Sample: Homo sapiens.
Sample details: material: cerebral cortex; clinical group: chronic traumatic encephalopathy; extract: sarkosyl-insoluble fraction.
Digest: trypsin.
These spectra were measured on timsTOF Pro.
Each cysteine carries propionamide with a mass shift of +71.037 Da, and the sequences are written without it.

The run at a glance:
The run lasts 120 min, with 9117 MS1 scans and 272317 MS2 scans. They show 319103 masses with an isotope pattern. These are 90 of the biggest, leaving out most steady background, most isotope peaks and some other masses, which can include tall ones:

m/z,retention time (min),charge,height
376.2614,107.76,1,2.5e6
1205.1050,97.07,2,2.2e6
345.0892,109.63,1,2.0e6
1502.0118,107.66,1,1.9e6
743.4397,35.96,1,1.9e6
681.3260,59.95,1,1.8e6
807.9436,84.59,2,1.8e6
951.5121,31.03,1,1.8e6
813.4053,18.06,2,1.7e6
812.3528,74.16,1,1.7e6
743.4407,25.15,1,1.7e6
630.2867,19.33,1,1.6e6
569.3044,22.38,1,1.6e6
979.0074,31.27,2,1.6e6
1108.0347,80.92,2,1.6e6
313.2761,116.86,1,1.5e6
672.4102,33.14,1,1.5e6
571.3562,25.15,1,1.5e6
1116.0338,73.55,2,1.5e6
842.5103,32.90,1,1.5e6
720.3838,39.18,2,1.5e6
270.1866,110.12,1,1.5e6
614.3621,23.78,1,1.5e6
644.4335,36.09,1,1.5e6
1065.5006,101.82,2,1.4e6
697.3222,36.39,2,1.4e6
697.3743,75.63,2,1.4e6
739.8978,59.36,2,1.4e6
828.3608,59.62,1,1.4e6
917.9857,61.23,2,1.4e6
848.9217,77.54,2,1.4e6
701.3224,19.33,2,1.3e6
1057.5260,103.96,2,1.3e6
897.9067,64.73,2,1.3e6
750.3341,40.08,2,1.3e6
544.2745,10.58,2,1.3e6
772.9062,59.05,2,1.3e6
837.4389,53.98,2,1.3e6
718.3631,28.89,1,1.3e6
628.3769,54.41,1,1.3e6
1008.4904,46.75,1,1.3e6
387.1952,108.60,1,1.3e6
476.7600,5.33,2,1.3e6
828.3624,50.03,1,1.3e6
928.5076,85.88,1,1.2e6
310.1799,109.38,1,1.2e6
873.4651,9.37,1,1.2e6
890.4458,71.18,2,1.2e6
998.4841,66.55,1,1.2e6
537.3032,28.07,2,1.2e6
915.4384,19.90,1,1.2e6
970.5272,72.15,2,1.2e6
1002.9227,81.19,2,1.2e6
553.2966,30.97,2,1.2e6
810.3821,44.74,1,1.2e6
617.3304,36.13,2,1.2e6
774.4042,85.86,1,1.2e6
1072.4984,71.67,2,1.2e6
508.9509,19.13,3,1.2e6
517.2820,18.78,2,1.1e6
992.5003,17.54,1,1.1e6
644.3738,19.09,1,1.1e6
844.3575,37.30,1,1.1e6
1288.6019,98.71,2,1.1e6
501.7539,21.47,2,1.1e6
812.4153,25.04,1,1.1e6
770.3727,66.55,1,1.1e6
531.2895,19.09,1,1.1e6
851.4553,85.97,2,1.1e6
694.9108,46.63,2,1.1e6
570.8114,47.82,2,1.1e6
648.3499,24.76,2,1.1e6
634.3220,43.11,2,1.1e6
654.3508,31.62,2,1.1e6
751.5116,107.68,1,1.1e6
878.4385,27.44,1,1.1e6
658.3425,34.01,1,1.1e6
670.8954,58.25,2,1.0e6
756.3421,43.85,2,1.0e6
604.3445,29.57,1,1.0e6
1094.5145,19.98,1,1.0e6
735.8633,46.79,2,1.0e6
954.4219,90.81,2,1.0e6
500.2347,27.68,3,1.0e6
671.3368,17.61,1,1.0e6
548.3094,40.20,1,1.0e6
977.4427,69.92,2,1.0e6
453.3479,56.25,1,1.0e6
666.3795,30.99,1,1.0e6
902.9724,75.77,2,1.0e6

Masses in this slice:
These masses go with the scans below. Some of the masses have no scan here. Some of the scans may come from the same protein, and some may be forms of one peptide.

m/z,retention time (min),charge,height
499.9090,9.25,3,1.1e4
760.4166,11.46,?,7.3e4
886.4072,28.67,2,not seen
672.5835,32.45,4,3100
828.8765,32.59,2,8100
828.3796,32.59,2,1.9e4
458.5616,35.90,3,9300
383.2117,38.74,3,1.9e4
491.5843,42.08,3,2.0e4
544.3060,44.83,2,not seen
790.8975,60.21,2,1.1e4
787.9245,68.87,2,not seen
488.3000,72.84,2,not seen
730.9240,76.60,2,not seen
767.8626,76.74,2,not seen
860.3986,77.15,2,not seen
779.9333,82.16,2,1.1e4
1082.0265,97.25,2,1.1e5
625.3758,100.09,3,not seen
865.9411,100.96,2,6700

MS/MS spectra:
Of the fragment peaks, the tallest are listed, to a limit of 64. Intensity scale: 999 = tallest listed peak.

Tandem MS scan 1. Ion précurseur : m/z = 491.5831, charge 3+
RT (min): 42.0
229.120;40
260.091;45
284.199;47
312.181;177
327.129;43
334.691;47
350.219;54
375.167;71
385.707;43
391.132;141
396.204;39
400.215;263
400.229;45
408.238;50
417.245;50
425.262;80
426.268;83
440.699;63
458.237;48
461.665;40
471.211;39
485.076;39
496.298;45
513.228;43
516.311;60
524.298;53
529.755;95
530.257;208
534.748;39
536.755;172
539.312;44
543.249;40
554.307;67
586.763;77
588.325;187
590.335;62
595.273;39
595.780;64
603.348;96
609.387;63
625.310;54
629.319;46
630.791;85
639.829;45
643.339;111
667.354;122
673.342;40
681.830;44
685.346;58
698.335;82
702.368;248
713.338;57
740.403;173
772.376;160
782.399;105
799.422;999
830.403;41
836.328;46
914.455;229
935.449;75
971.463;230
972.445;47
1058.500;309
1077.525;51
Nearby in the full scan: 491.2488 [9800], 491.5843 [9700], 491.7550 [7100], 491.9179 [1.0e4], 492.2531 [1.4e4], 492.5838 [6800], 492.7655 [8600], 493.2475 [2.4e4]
Possible identities:
  VLAMSGDPNYLHR, secure, 99%
From: Serine/threonine-protein phosphatase 2A 65 kDa regulatory subunit A alpha isoform (PPP2R1A, P30153)
Peak assignments: 799.42 -> y6, 1058.50 -> y9, 400.22 -> y6++, 702.37 -> y5, 971.46 -> y8, 914.46 -> y7, 588.33 -> y4, 312.18 -> y2, 782.40 -> y6-NH3, 529.76 -> y9++, 630.79 -> y11++, 425.26 -> y3, 586.76 -> y10-NH3++, 375.17 -> internal PNY, 685.35 -> y5-NH3, 625.31 -> internal PNYLH, 408.24 -> y3-NH3, 284.20 -> b3, 327.13 -> internal DPN, 595.27 -> y10++
Likely interfering peptide: IDAVYCHSVELR/3 at m/z 492.58, with 229.12 -> b2, 417.25 -> y3, 516.31 -> y4, 603.35 -> y5, 740.40 -> y6

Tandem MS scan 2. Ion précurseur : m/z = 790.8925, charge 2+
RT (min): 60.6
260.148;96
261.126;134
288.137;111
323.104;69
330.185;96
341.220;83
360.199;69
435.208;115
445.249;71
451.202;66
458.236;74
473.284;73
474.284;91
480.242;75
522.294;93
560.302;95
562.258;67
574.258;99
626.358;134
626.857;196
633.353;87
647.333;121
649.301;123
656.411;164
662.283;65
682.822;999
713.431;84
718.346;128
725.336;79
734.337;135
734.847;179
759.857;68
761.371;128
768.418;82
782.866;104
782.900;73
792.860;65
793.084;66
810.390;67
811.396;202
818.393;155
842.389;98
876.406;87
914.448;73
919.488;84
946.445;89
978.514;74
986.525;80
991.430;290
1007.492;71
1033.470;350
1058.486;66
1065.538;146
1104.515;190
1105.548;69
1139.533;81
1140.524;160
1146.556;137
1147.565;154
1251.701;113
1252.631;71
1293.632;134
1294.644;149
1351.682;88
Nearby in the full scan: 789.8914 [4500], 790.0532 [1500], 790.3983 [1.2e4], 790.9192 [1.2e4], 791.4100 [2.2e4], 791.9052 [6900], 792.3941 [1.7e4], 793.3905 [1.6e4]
Possible identities:
  ICFLSQEENELGK, secure, 99%
From: Islet cell autoantigen 1 (ICA1, Q05084)
Peak assignments: 1033.47 -> y9, 818.39 -> y7, 1147.57 -> y10 iso1, 1294.64 -> y11 iso1, 1146.56 -> y10, 734.34 -> y12++, 1293.63 -> y11, 435.21 -> b3, 288.14 -> b2, 260.15 -> a2, 560.30 -> y5, 946.45 -> y8, 725.34 -> y12-H2O++
Likely interfering peptide: VQLVDNVYCIGQR/2 at m/z 789.41, with 341.22 -> b3, 360.20 -> y3, 473.28 -> y4, 810.39 -> y6

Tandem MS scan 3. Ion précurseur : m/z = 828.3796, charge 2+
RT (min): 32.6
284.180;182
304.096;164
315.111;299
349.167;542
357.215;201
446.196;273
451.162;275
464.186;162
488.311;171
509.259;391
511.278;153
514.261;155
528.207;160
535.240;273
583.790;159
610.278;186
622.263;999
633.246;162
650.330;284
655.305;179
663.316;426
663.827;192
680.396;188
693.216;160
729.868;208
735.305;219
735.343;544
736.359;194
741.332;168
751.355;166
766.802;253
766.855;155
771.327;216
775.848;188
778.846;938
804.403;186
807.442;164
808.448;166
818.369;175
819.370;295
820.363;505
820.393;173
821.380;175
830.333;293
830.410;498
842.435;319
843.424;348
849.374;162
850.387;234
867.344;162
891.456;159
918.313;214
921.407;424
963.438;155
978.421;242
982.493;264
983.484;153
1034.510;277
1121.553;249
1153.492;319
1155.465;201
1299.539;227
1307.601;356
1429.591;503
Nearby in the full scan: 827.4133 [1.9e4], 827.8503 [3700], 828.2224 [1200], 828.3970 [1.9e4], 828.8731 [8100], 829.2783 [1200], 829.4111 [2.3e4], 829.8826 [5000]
Possible identities:
  VKEFCENLSADCR, secure, 99%
From: Serine/threonine-protein phosphatase 2A 65 kDa regulatory subunit A alpha isoform (PPP2R1A, P30153)
Peak assignments: 622.26 -> y5, 778.85 -> y12++, 735.34 -> y6, 349.17 -> y2, 921.41 -> b7, 1307.60 -> b11, 819.37 -> prec-H2O++, 1034.51 -> b8, 451.16 -> internal EFC, 535.24 -> y4, 978.42 -> y8, 1299.54 -> y10, 357.22 -> b3, 741.33 -> b12++, 464.19 -> y3, 849.37 -> y7

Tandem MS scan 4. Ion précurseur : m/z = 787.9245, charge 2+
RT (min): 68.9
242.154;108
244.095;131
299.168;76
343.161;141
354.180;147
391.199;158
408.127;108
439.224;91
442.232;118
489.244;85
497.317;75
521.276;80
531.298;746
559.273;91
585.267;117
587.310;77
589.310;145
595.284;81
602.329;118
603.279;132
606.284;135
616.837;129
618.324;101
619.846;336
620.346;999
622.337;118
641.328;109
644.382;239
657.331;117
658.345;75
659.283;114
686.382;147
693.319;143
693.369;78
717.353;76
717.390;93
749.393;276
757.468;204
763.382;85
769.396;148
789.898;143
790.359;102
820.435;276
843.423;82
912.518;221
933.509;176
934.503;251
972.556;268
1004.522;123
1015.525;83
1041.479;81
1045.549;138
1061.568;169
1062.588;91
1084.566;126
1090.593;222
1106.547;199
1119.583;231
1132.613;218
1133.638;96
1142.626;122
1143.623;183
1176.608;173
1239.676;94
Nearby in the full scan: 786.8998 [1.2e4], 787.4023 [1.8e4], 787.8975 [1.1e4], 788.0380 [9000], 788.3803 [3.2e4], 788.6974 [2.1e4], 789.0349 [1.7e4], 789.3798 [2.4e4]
Possible identities:
  ENVIM(ox)SQILPCIK, secure, 99%
From: Serine/threonine-protein phosphatase 2A 65 kDa regulatory subunit A alpha isoform (PPP2R1A, P30153)
Peak assignments: 531.30 -> y4, 972.56 -> y8, 644.38 -> y5, 1119.58 -> y9, 757.47 -> y6, 343.16 -> b3, 603.28 -> b5, 244.10 -> b2, 616.84 -> y10++, 585.27 -> b5-H2O, 439.22 -> b4-NH3

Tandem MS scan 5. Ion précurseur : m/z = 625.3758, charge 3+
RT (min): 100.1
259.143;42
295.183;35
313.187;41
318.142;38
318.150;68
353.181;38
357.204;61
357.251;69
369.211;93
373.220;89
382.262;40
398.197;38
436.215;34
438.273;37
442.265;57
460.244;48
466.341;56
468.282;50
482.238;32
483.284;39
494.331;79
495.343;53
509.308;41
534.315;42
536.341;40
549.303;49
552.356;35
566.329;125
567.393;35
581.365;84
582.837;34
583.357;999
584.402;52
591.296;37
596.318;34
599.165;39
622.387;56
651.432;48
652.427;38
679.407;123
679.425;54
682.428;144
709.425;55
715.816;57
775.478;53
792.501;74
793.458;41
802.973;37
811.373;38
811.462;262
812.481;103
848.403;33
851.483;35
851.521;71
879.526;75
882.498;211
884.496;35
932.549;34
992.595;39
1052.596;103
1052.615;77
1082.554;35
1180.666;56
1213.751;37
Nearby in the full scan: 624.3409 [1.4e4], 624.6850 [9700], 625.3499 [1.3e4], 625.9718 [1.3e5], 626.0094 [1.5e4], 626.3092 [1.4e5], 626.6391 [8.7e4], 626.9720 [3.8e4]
Possible identities:
  LSPAVLLQGLAEVPIPTR, secure, 99%
From: Sodium-driven chloride bicarbonate exchanger (SLC4A10, Q6U841)
Peak assignments: 583.36 -> y5, 811.46 -> y7, 882.50 -> y8, 682.43 -> y6, 566.33 -> y5-NH3, 369.21 -> b4, 373.22 -> y3, 581.37 -> b6, 494.33 -> internal PAVLL, 1052.62 -> y10, 879.53 -> b9, 622.39 -> internal PAVLLQ, 1180.67 -> y11, 468.28 -> b5, 259.14 -> y2-NH3, 793.46 -> y7-H2O, 992.60 -> b10

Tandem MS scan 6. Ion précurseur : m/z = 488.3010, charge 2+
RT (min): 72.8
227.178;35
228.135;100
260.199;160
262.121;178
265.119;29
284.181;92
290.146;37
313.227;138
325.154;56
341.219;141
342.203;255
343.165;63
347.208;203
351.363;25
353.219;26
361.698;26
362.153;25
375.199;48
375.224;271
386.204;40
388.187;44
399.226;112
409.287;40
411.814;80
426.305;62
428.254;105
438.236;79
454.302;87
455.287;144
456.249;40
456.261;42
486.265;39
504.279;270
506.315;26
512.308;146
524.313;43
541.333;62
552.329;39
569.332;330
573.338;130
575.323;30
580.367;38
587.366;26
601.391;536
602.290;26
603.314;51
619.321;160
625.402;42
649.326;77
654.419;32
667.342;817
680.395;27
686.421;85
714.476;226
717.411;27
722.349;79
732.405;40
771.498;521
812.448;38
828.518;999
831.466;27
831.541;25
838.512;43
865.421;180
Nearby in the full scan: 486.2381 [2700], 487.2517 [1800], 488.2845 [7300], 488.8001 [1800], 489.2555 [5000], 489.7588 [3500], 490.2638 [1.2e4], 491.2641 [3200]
Possible identities:
  FGGLILDIK, secure, 99%
From: Sodium-driven chloride bicarbonate exchanger (SLC4A10, Q6U841) (or a close relative)
Peak assignments: 828.52 -> y8, 601.39 -> y5, 771.50 -> y7, 375.22 -> y3, 342.20 -> internal ILD, 714.48 -> y6, 347.21 -> a4, 262.12 -> b3, 260.20 -> y2, 455.29 -> internal LILD, 341.22 -> internal GGLI, 228.14 -> internal GGL, 375.20 -> b4

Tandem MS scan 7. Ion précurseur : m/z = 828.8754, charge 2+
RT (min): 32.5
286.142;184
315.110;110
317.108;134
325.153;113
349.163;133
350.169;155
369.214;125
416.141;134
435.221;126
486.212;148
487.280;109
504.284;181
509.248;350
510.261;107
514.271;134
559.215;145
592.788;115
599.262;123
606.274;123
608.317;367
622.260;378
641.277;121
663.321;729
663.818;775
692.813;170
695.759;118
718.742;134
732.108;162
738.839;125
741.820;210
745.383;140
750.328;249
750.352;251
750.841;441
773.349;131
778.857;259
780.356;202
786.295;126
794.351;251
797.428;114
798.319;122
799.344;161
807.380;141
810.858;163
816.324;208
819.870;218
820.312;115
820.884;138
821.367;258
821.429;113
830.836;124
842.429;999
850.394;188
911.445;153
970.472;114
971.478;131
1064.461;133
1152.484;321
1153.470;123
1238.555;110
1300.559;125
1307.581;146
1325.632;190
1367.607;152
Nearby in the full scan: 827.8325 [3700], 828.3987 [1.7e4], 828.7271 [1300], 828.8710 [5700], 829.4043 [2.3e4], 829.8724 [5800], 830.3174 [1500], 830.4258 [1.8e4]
Possible identities:
  VKEFCENLSADCR selected as M+1, outside chance, 25%
  VKEFCEN(deam)LSADCR, outside chance, 10%
Deamidation and a 13C precursor both add about 1 Da.
From: Serine/threonine-protein phosphatase 2A 65 kDa regulatory subunit A alpha isoform (PPP2R1A, P30153), if the peptide is right
Peak assignments for the leading candidate: 622.26 -> y5, 509.25 -> b8-NH3++, 1152.48 -> y9, 778.86 -> y12++, 819.87 -> prec-NH3++, 504.28 -> b4, 1307.58 -> b11, 807.38 -> b6, 349.16 -> y2, 641.28 -> y10-H2O++

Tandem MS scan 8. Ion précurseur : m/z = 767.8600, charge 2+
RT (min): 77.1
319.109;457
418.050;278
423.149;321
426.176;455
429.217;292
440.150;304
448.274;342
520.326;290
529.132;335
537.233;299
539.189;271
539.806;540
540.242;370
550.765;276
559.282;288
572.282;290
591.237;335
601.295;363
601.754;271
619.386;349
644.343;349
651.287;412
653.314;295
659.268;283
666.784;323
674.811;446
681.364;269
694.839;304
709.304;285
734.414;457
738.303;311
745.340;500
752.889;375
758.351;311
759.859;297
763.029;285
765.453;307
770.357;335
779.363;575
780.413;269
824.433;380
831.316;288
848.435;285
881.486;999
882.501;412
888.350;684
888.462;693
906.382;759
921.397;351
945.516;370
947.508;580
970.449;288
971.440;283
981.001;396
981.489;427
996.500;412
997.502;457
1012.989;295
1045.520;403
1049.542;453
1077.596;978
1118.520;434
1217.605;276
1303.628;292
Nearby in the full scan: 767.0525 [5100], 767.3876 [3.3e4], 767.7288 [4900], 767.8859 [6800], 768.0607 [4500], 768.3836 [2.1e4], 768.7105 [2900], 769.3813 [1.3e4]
Possible identities:
  CGSGYDFDVFVVR, probable, 90%
From: NADH dehydrogenase [ubiquinone] flavoprotein 1, mitochondrial (NDUFV1, P49821)
Peak assignments: 881.49 -> y7, 319.11 -> b3, 734.41 -> y6, 997.50 -> y8 iso1, 996.50 -> y8, 619.39 -> y5, 1303.63 -> y11, 520.33 -> y4, 539.19 -> b5

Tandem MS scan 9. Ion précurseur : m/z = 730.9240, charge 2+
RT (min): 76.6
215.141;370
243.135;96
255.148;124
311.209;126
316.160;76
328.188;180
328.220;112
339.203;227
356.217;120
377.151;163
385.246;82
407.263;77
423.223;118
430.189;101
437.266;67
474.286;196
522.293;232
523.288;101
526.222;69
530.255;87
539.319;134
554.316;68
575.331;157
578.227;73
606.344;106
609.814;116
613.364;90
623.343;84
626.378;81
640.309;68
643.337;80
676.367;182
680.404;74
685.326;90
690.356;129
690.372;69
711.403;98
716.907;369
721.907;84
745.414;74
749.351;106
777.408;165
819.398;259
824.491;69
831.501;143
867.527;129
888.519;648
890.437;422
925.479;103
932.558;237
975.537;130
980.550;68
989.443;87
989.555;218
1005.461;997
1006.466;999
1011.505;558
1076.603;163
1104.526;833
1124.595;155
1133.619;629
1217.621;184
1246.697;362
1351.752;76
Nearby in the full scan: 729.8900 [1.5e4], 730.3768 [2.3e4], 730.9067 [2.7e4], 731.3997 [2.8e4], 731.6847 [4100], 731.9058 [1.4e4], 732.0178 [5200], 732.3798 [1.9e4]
Possible identities:
  TILGSTGPVLVFEK, secure, 99%
From: Sodium-driven chloride bicarbonate exchanger (SLC4A10, Q6U841) (or a close relative)
Peak assignments: 888.52 -> y8, 1133.62 -> y11, 215.14 -> b2, 1246.70 -> y12, 522.29 -> y4, 989.56 -> y9, 1076.60 -> y10, 831.50 -> y7, 423.22 -> y3, 328.22 -> b3, 721.91 -> prec-H2O++, 385.25 -> b4, 680.40 -> y13++

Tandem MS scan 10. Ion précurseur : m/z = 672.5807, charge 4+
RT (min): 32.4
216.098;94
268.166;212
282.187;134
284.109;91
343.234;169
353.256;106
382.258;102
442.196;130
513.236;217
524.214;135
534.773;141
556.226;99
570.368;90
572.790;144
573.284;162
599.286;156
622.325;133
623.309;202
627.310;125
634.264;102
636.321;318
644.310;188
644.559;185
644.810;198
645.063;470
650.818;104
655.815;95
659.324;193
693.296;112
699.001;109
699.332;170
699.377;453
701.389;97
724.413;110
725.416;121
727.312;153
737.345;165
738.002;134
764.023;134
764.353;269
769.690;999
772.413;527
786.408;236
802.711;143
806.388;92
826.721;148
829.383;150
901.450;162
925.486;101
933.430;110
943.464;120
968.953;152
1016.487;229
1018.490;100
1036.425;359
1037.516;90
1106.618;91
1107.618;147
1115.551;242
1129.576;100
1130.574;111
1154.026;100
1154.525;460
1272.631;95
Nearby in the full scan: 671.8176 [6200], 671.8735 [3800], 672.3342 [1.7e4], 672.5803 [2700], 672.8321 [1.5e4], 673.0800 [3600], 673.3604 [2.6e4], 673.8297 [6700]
Possible identities:
  IPAVPN(deam)GTAAHGEAEPHGGHSGPELQR, probable, 85%
From: Sodium-driven chloride bicarbonate exchanger (SLC4A10, Q6U841)
Peak assignments: 769.69 -> y23+++, 699.38 -> y6, 636.32 -> y12++, 786.41 -> y7, 268.17 -> internal PAV, 644.81 -> b14++ iso1, 644.31 -> b14++, 699.33 -> y21+++ iso1, 737.35 -> y22+++, 968.95 -> y19++, 829.38 -> y16++, 802.71 -> y24+++, 282.19 -> b3, 442.20 -> internal PN(deam)GTA, 627.31 -> y12-H2O++, 933.43 -> y18++, 699.00 -> y21+++, 1154.03 -> y23++, 1037.52 -> y10

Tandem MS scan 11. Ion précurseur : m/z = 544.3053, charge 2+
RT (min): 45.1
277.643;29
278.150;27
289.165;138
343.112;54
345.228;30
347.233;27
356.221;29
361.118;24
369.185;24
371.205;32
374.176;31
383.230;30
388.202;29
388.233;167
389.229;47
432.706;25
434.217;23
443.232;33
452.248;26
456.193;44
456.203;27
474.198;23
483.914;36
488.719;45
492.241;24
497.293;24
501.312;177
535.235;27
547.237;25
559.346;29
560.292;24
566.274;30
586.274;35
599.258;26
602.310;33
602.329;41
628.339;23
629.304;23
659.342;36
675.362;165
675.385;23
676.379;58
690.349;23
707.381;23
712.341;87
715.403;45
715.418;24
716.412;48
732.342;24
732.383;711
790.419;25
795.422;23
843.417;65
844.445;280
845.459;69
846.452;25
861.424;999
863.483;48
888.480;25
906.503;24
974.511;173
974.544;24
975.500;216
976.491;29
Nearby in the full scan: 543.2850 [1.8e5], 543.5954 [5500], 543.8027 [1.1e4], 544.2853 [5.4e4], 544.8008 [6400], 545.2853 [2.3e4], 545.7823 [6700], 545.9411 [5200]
Possible identities:
  LLEGCLVGGR, secure, 99%
From: NADH dehydrogenase [ubiquinone] flavoprotein 1, mitochondrial (NDUFV1, P49821)
Peak assignments: 861.42 -> y8, 732.38 -> y7, 501.31 -> y5, 974.51 -> y9, 388.23 -> y4, 675.36 -> y6, 289.17 -> y3, 843.42 -> y8-H2O, 371.21 -> y4-NH3, 356.22 -> b3, 361.12 -> internal EGC

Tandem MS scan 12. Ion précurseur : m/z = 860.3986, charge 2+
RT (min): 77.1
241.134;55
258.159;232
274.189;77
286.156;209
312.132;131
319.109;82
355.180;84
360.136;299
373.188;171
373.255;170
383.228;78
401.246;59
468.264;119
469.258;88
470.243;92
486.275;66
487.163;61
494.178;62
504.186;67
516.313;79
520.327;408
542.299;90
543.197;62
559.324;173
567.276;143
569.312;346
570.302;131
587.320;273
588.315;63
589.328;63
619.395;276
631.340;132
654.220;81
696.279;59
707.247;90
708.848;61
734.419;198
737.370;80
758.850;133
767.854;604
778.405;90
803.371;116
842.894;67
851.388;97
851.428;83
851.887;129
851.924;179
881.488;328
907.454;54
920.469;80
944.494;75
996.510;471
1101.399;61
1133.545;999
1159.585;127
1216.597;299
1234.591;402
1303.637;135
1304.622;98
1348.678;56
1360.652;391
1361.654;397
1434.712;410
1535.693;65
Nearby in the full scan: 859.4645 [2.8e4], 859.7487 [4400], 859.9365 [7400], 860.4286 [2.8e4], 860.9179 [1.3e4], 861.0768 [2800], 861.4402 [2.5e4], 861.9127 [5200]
Compared with scan 8, this peptide measures about 185.08 Da heavier. Shared peaks include scan 8's y4, y5, y6, y7, y8 and y11. Moved by the same mass: that scan's b3 to 504.19 (b5 here).
Possible identities:
  NACGSGYDFDVFVVR, secure, 99%
From: NADH dehydrogenase [ubiquinone] flavoprotein 1, mitochondrial (NDUFV1, P49821)
Peak assignments: 767.85 -> y13++, 996.51 -> y8, 520.33 -> y4, 1361.65 -> y12 iso1, 1360.65 -> y12, 881.49 -> y7, 360.14 -> b3, 1216.60 -> y10, 619.40 -> y5, 734.42 -> y6, 373.26 -> y3, 1303.64 -> y11, 758.85 -> y13-H2O++, 851.89 -> prec-NH3++, 1159.59 -> y9, 803.37 -> y14++, 851.39 -> prec-H2O++, 707.25 -> b7-NH3, 319.11 -> internal CGS, 274.19 -> y2, 504.19 -> b5, 543.20 -> b6-H2O, 487.16 -> b5-NH3, 1101.40 -> b10
Likely interfering peptide: WVSLTPEEFDQLQK/2 at m/z 860.44, with 286.16 -> b2, 373.19 -> b3, 486.28 -> b4, 516.31 -> y4, 587.32 -> b5, 631.34 -> y5, 778.41 -> y6, 907.45 -> y7, 1133.55 -> y9, 1234.59 -> y10, 1434.71 -> y12

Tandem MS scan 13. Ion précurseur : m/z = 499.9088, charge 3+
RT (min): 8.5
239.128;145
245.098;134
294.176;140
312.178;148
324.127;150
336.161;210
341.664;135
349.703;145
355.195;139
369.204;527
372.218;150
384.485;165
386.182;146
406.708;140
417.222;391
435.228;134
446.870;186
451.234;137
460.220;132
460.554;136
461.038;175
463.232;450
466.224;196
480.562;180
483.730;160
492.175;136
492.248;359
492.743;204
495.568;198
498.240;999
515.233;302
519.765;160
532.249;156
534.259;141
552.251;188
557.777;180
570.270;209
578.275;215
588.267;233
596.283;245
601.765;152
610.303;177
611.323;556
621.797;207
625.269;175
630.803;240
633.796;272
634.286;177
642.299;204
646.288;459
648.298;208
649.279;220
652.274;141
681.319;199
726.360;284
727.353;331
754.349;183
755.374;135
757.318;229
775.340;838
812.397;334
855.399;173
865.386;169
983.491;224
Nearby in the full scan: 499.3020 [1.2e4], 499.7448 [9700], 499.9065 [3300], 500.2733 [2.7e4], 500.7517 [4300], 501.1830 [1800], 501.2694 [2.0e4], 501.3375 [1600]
Possible identities:
  THFEKEDLEGHR, secure, 98%
From: Sodium-driven chloride bicarbonate exchanger (SLC4A10, Q6U841)
Peak assignments: 498.24 -> y4, 611.32 -> y5, 369.20 -> y3, 492.25 -> y8++, 515.23 -> b4, 726.36 -> y6, 983.49 -> y8, 621.80 -> y10-NH3++, 466.22 -> y11+++, 754.35 -> b6-H2O, 855.40 -> y7, 483.73 -> y8-NH3++, 324.13 -> internal EGH, 312.18 -> y2, 386.18 -> b3, 534.26 -> internal FEKE

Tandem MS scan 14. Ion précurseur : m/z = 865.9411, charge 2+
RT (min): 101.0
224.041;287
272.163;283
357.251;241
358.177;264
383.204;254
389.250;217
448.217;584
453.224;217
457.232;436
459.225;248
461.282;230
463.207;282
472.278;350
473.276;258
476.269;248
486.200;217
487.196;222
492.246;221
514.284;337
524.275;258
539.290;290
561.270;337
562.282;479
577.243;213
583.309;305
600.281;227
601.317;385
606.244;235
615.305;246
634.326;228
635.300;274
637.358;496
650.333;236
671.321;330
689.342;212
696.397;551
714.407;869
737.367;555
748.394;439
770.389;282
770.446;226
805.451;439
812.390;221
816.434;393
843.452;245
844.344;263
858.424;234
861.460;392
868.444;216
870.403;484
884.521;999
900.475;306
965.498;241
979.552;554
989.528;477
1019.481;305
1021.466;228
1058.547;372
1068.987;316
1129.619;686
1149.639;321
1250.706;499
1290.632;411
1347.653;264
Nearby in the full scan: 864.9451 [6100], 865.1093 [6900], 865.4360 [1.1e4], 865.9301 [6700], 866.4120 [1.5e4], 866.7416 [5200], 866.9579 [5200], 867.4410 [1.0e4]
Possible identities:
  ISAIESLFGASMTGIAY, probable, 90%
From: Sodium-driven chloride bicarbonate exchanger (SLC4A10, Q6U841) (or a close relative)
Peak assignments: 714.41 -> b7, 696.40 -> b7-H2O, 870.40 -> y9, 989.53 -> b10, 1290.63 -> b13-H2O, 861.46 -> b8, 601.32 -> b6, 1058.55 -> b11-H2O, 514.28 -> b5, 900.48 -> b9-H2O, 583.31 -> b6-H2O, 272.16 -> b3, 1347.65 -> b14-H2O, 524.28 -> y5, 843.45 -> b8-H2O

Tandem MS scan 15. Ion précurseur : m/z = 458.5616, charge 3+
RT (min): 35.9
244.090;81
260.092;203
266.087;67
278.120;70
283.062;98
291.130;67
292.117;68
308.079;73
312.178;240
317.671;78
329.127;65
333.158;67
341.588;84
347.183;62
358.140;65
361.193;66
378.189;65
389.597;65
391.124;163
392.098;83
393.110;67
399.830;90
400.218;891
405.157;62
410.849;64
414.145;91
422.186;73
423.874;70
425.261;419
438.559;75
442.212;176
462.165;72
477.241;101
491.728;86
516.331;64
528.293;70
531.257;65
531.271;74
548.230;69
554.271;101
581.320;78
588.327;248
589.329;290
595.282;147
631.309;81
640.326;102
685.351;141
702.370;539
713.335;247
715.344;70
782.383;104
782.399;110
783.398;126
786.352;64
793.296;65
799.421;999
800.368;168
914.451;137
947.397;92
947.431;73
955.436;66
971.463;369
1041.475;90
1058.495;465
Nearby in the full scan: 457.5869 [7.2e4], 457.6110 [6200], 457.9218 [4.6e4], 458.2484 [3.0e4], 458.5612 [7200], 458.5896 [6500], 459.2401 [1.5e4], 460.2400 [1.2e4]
Relative to scan 1, the neutral mass is about 99.06 Da lighter. The peaks in common include scan 1's y4, y5, y6, y6++, y7, y8, y9 and y10++.
Possible identities:
  LAMSGDPNYLHR, secure, 99%
From: Serine/threonine-protein phosphatase 2A 65 kDa regulatory subunit A alpha isoform (PPP2R1A, P30153)
Peak assignments: 799.42 -> y6, 400.22 -> y6++, 702.37 -> y5, 1058.50 -> y9, 425.26 -> y3, 971.46 -> y8, 588.33 -> y4, 312.18 -> y2, 442.21 -> b5-H2O, 595.28 -> y10++, 685.35 -> y5-NH3, 914.45 -> y7, 782.40 -> y6-NH3, 477.24 -> y8-H2O++, 1041.48 -> y9-NH3, 786.35 -> b8

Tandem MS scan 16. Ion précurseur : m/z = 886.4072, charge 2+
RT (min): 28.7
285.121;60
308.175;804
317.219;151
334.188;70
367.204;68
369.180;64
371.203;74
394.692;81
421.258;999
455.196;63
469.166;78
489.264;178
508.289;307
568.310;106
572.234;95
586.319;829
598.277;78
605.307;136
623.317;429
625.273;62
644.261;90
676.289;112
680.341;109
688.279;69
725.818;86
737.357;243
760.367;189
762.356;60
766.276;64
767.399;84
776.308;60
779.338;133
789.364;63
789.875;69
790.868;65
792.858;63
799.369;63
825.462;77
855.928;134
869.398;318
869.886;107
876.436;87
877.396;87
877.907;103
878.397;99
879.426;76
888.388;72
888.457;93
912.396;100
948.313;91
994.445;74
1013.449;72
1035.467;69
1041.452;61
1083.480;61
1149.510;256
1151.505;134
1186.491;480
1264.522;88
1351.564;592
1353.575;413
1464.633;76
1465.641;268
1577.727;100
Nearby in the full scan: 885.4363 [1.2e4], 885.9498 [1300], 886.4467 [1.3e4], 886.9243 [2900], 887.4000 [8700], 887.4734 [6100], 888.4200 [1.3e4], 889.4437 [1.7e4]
Possible identities:
  GHIISDGGCTCPGDVAK, secure, 99%
From: GMP reductase 1 (GMPR, P36959)
Peak assignments: 421.26 -> b4, 586.32 -> y6, 308.18 -> b3, 1351.56 -> y13, 1186.49 -> b11, 623.32 -> b6, 508.29 -> b5, 1149.51 -> y11, 737.36 -> b8, 760.37 -> y7, 489.26 -> y5, 317.22 -> y3, 605.31 -> b6-H2O, 676.29 -> y13++, 680.34 -> b7, 568.31 -> y6-H2O, 877.91 -> prec-NH3++, 1577.73 -> y15, 1264.52 -> y12, 877.40 -> prec-H2O++, 1464.63 -> y14, 994.45 -> b10-H2O, 1035.47 -> y9, 369.18 -> b8++, 789.36 -> y15++

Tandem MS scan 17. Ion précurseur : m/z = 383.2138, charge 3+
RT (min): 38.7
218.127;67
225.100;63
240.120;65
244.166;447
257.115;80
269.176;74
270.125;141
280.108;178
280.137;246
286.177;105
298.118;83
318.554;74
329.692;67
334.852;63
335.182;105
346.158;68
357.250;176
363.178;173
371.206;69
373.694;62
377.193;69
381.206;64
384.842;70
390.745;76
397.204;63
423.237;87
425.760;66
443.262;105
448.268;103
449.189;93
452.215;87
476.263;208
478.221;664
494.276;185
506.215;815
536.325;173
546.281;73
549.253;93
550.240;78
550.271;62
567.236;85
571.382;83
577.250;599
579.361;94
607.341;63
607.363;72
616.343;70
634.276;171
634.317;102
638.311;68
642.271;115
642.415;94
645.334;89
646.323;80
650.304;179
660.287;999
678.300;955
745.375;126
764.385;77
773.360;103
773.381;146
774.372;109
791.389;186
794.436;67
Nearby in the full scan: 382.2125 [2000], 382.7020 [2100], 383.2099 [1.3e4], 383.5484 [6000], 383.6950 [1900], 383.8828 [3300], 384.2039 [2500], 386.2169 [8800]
Possible identities:
  (pyro)-EWAHATIIPK, favoured, 65%
From: Serine/threonine-protein phosphatase 2A 65 kDa regulatory subunit A alpha isoform (PPP2R1A, P30153), if the peptide is right
Peak assignments: 660.29 -> b6-H2O, 678.30 -> b6, 506.22 -> b4, 478.22 -> a4, 577.25 -> b5, 244.17 -> y2, 791.39 -> b7, 650.30 -> a6, 280.11 -> b2-H2O, 357.25 -> y3, 773.38 -> b7-H2O, 270.13 -> a2, 286.18 -> internal ATI, 642.42 -> y6, 423.24 -> internal HATI, 298.12 -> b2, 571.38 -> y5, 425.76 -> y8++

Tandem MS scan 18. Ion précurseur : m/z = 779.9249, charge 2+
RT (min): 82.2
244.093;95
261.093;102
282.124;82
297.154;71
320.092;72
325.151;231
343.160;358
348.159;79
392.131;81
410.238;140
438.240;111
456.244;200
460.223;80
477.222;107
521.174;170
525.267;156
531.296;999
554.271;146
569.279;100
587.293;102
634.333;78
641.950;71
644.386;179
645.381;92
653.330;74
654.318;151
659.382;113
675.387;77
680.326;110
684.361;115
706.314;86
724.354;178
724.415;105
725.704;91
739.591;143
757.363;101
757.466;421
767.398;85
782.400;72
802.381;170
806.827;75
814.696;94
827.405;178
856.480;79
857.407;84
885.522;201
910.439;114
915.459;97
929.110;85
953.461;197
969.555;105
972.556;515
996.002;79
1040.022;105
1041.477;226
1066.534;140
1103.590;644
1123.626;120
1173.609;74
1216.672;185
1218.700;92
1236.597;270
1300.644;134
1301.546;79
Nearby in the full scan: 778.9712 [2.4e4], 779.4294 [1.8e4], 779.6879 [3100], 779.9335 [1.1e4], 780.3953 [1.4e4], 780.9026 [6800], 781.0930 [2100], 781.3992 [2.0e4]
Against scan 4, this peptide measures about 16.00 Da lighter. Recurring here: scan 4's b2, b3, y4, y5, y6 and y8. Moved by the same mass: scan 4's b5 to 587.29, y9 to 1103.59.
Possible identities:
  ENVIMSQILPCIK, secure, 99%
From: Serine/threonine-protein phosphatase 2A 65 kDa regulatory subunit A alpha isoform (PPP2R1A, P30153)
Peak assignments: 531.30 -> y4, 1103.59 -> y9, 972.56 -> y8, 757.47 -> y6, 343.16 -> b3, 325.15 -> b3-H2O, 885.52 -> y7, 456.24 -> b4, 1216.67 -> y10, 644.39 -> y5, 802.38 -> b7, 438.24 -> b4-H2O, 587.29 -> b5, 569.28 -> b5-H2O, 915.46 -> b8, 244.09 -> b2, 460.22 -> internal IMSQ

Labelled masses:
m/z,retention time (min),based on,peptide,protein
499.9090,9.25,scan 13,THFEKEDLEGHR,SLC4A10
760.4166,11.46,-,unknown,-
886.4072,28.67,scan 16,GHIISDGGCTCPGDVAK,GMPR
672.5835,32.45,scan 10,IPAVPN(deam)GTAAHGEAEPHGGHSGPELQR,SLC4A10
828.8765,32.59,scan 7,VKEFCENLSADCR selected as M+1 (only a guess),"PPP2R1A, if the peptide is right"
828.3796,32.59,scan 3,VKEFCENLSADCR,PPP2R1A
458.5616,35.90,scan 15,LAMSGDPNYLHR,PPP2R1A
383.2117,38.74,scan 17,(pyro)-EWAHATIIPK (uncertain),"PPP2R1A, if the peptide is right"
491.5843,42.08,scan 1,VLAMSGDPNYLHR,PPP2R1A
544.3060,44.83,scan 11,LLEGCLVGGR,NDUFV1
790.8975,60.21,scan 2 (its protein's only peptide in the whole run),ICFLSQEENELGK,ICA1 (rests on one peptide)
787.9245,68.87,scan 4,ENVIM(ox)SQILPCIK,PPP2R1A
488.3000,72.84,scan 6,FGGLILDIK,SLC4A10 (or a close relative)
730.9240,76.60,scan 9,TILGSTGPVLVFEK,SLC4A10 (or a close relative)
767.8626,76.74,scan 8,CGSGYDFDVFVVR,NDUFV1
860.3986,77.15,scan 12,NACGSGYDFDVFVVR,NDUFV1
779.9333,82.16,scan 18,ENVIMSQILPCIK,PPP2R1A
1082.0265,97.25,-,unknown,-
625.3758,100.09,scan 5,LSPAVLLQGLAEVPIPTR,SLC4A10
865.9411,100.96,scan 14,ISAIESLFGASMTGIAY,SLC4A10 (or a close relative)

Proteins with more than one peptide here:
- Scans 1, 3, 4, 15 and 18: 4 peptides of Serine/threonine-protein phosphatase 2A 65 kDa regulatory subunit A alpha isoform (PPP2R1A, P30153). These scans cover residues 306-331 and 486-498 of its 589 residues. Scans 7 and 17 may belong here too.
- Scans 5, 6, 9, 10, 13 and 14: 6 peptides of Sodium-driven chloride bicarbonate exchanger (SLC4A10, Q6U841). These scans cover residues 35-46, 352-369, 452-478, 483-491, 539-555 and 564-577 of its 1118 residues. 3 of the peptides could also come from a close relative.
- Scans 8, 11 and 12: 3 peptides of NADH dehydrogenase [ubiquinone] flavoprotein 1, mitochondrial (NDUFV1, P49821). These scans cover residues 138-147 and 185-199 of its 464 residues.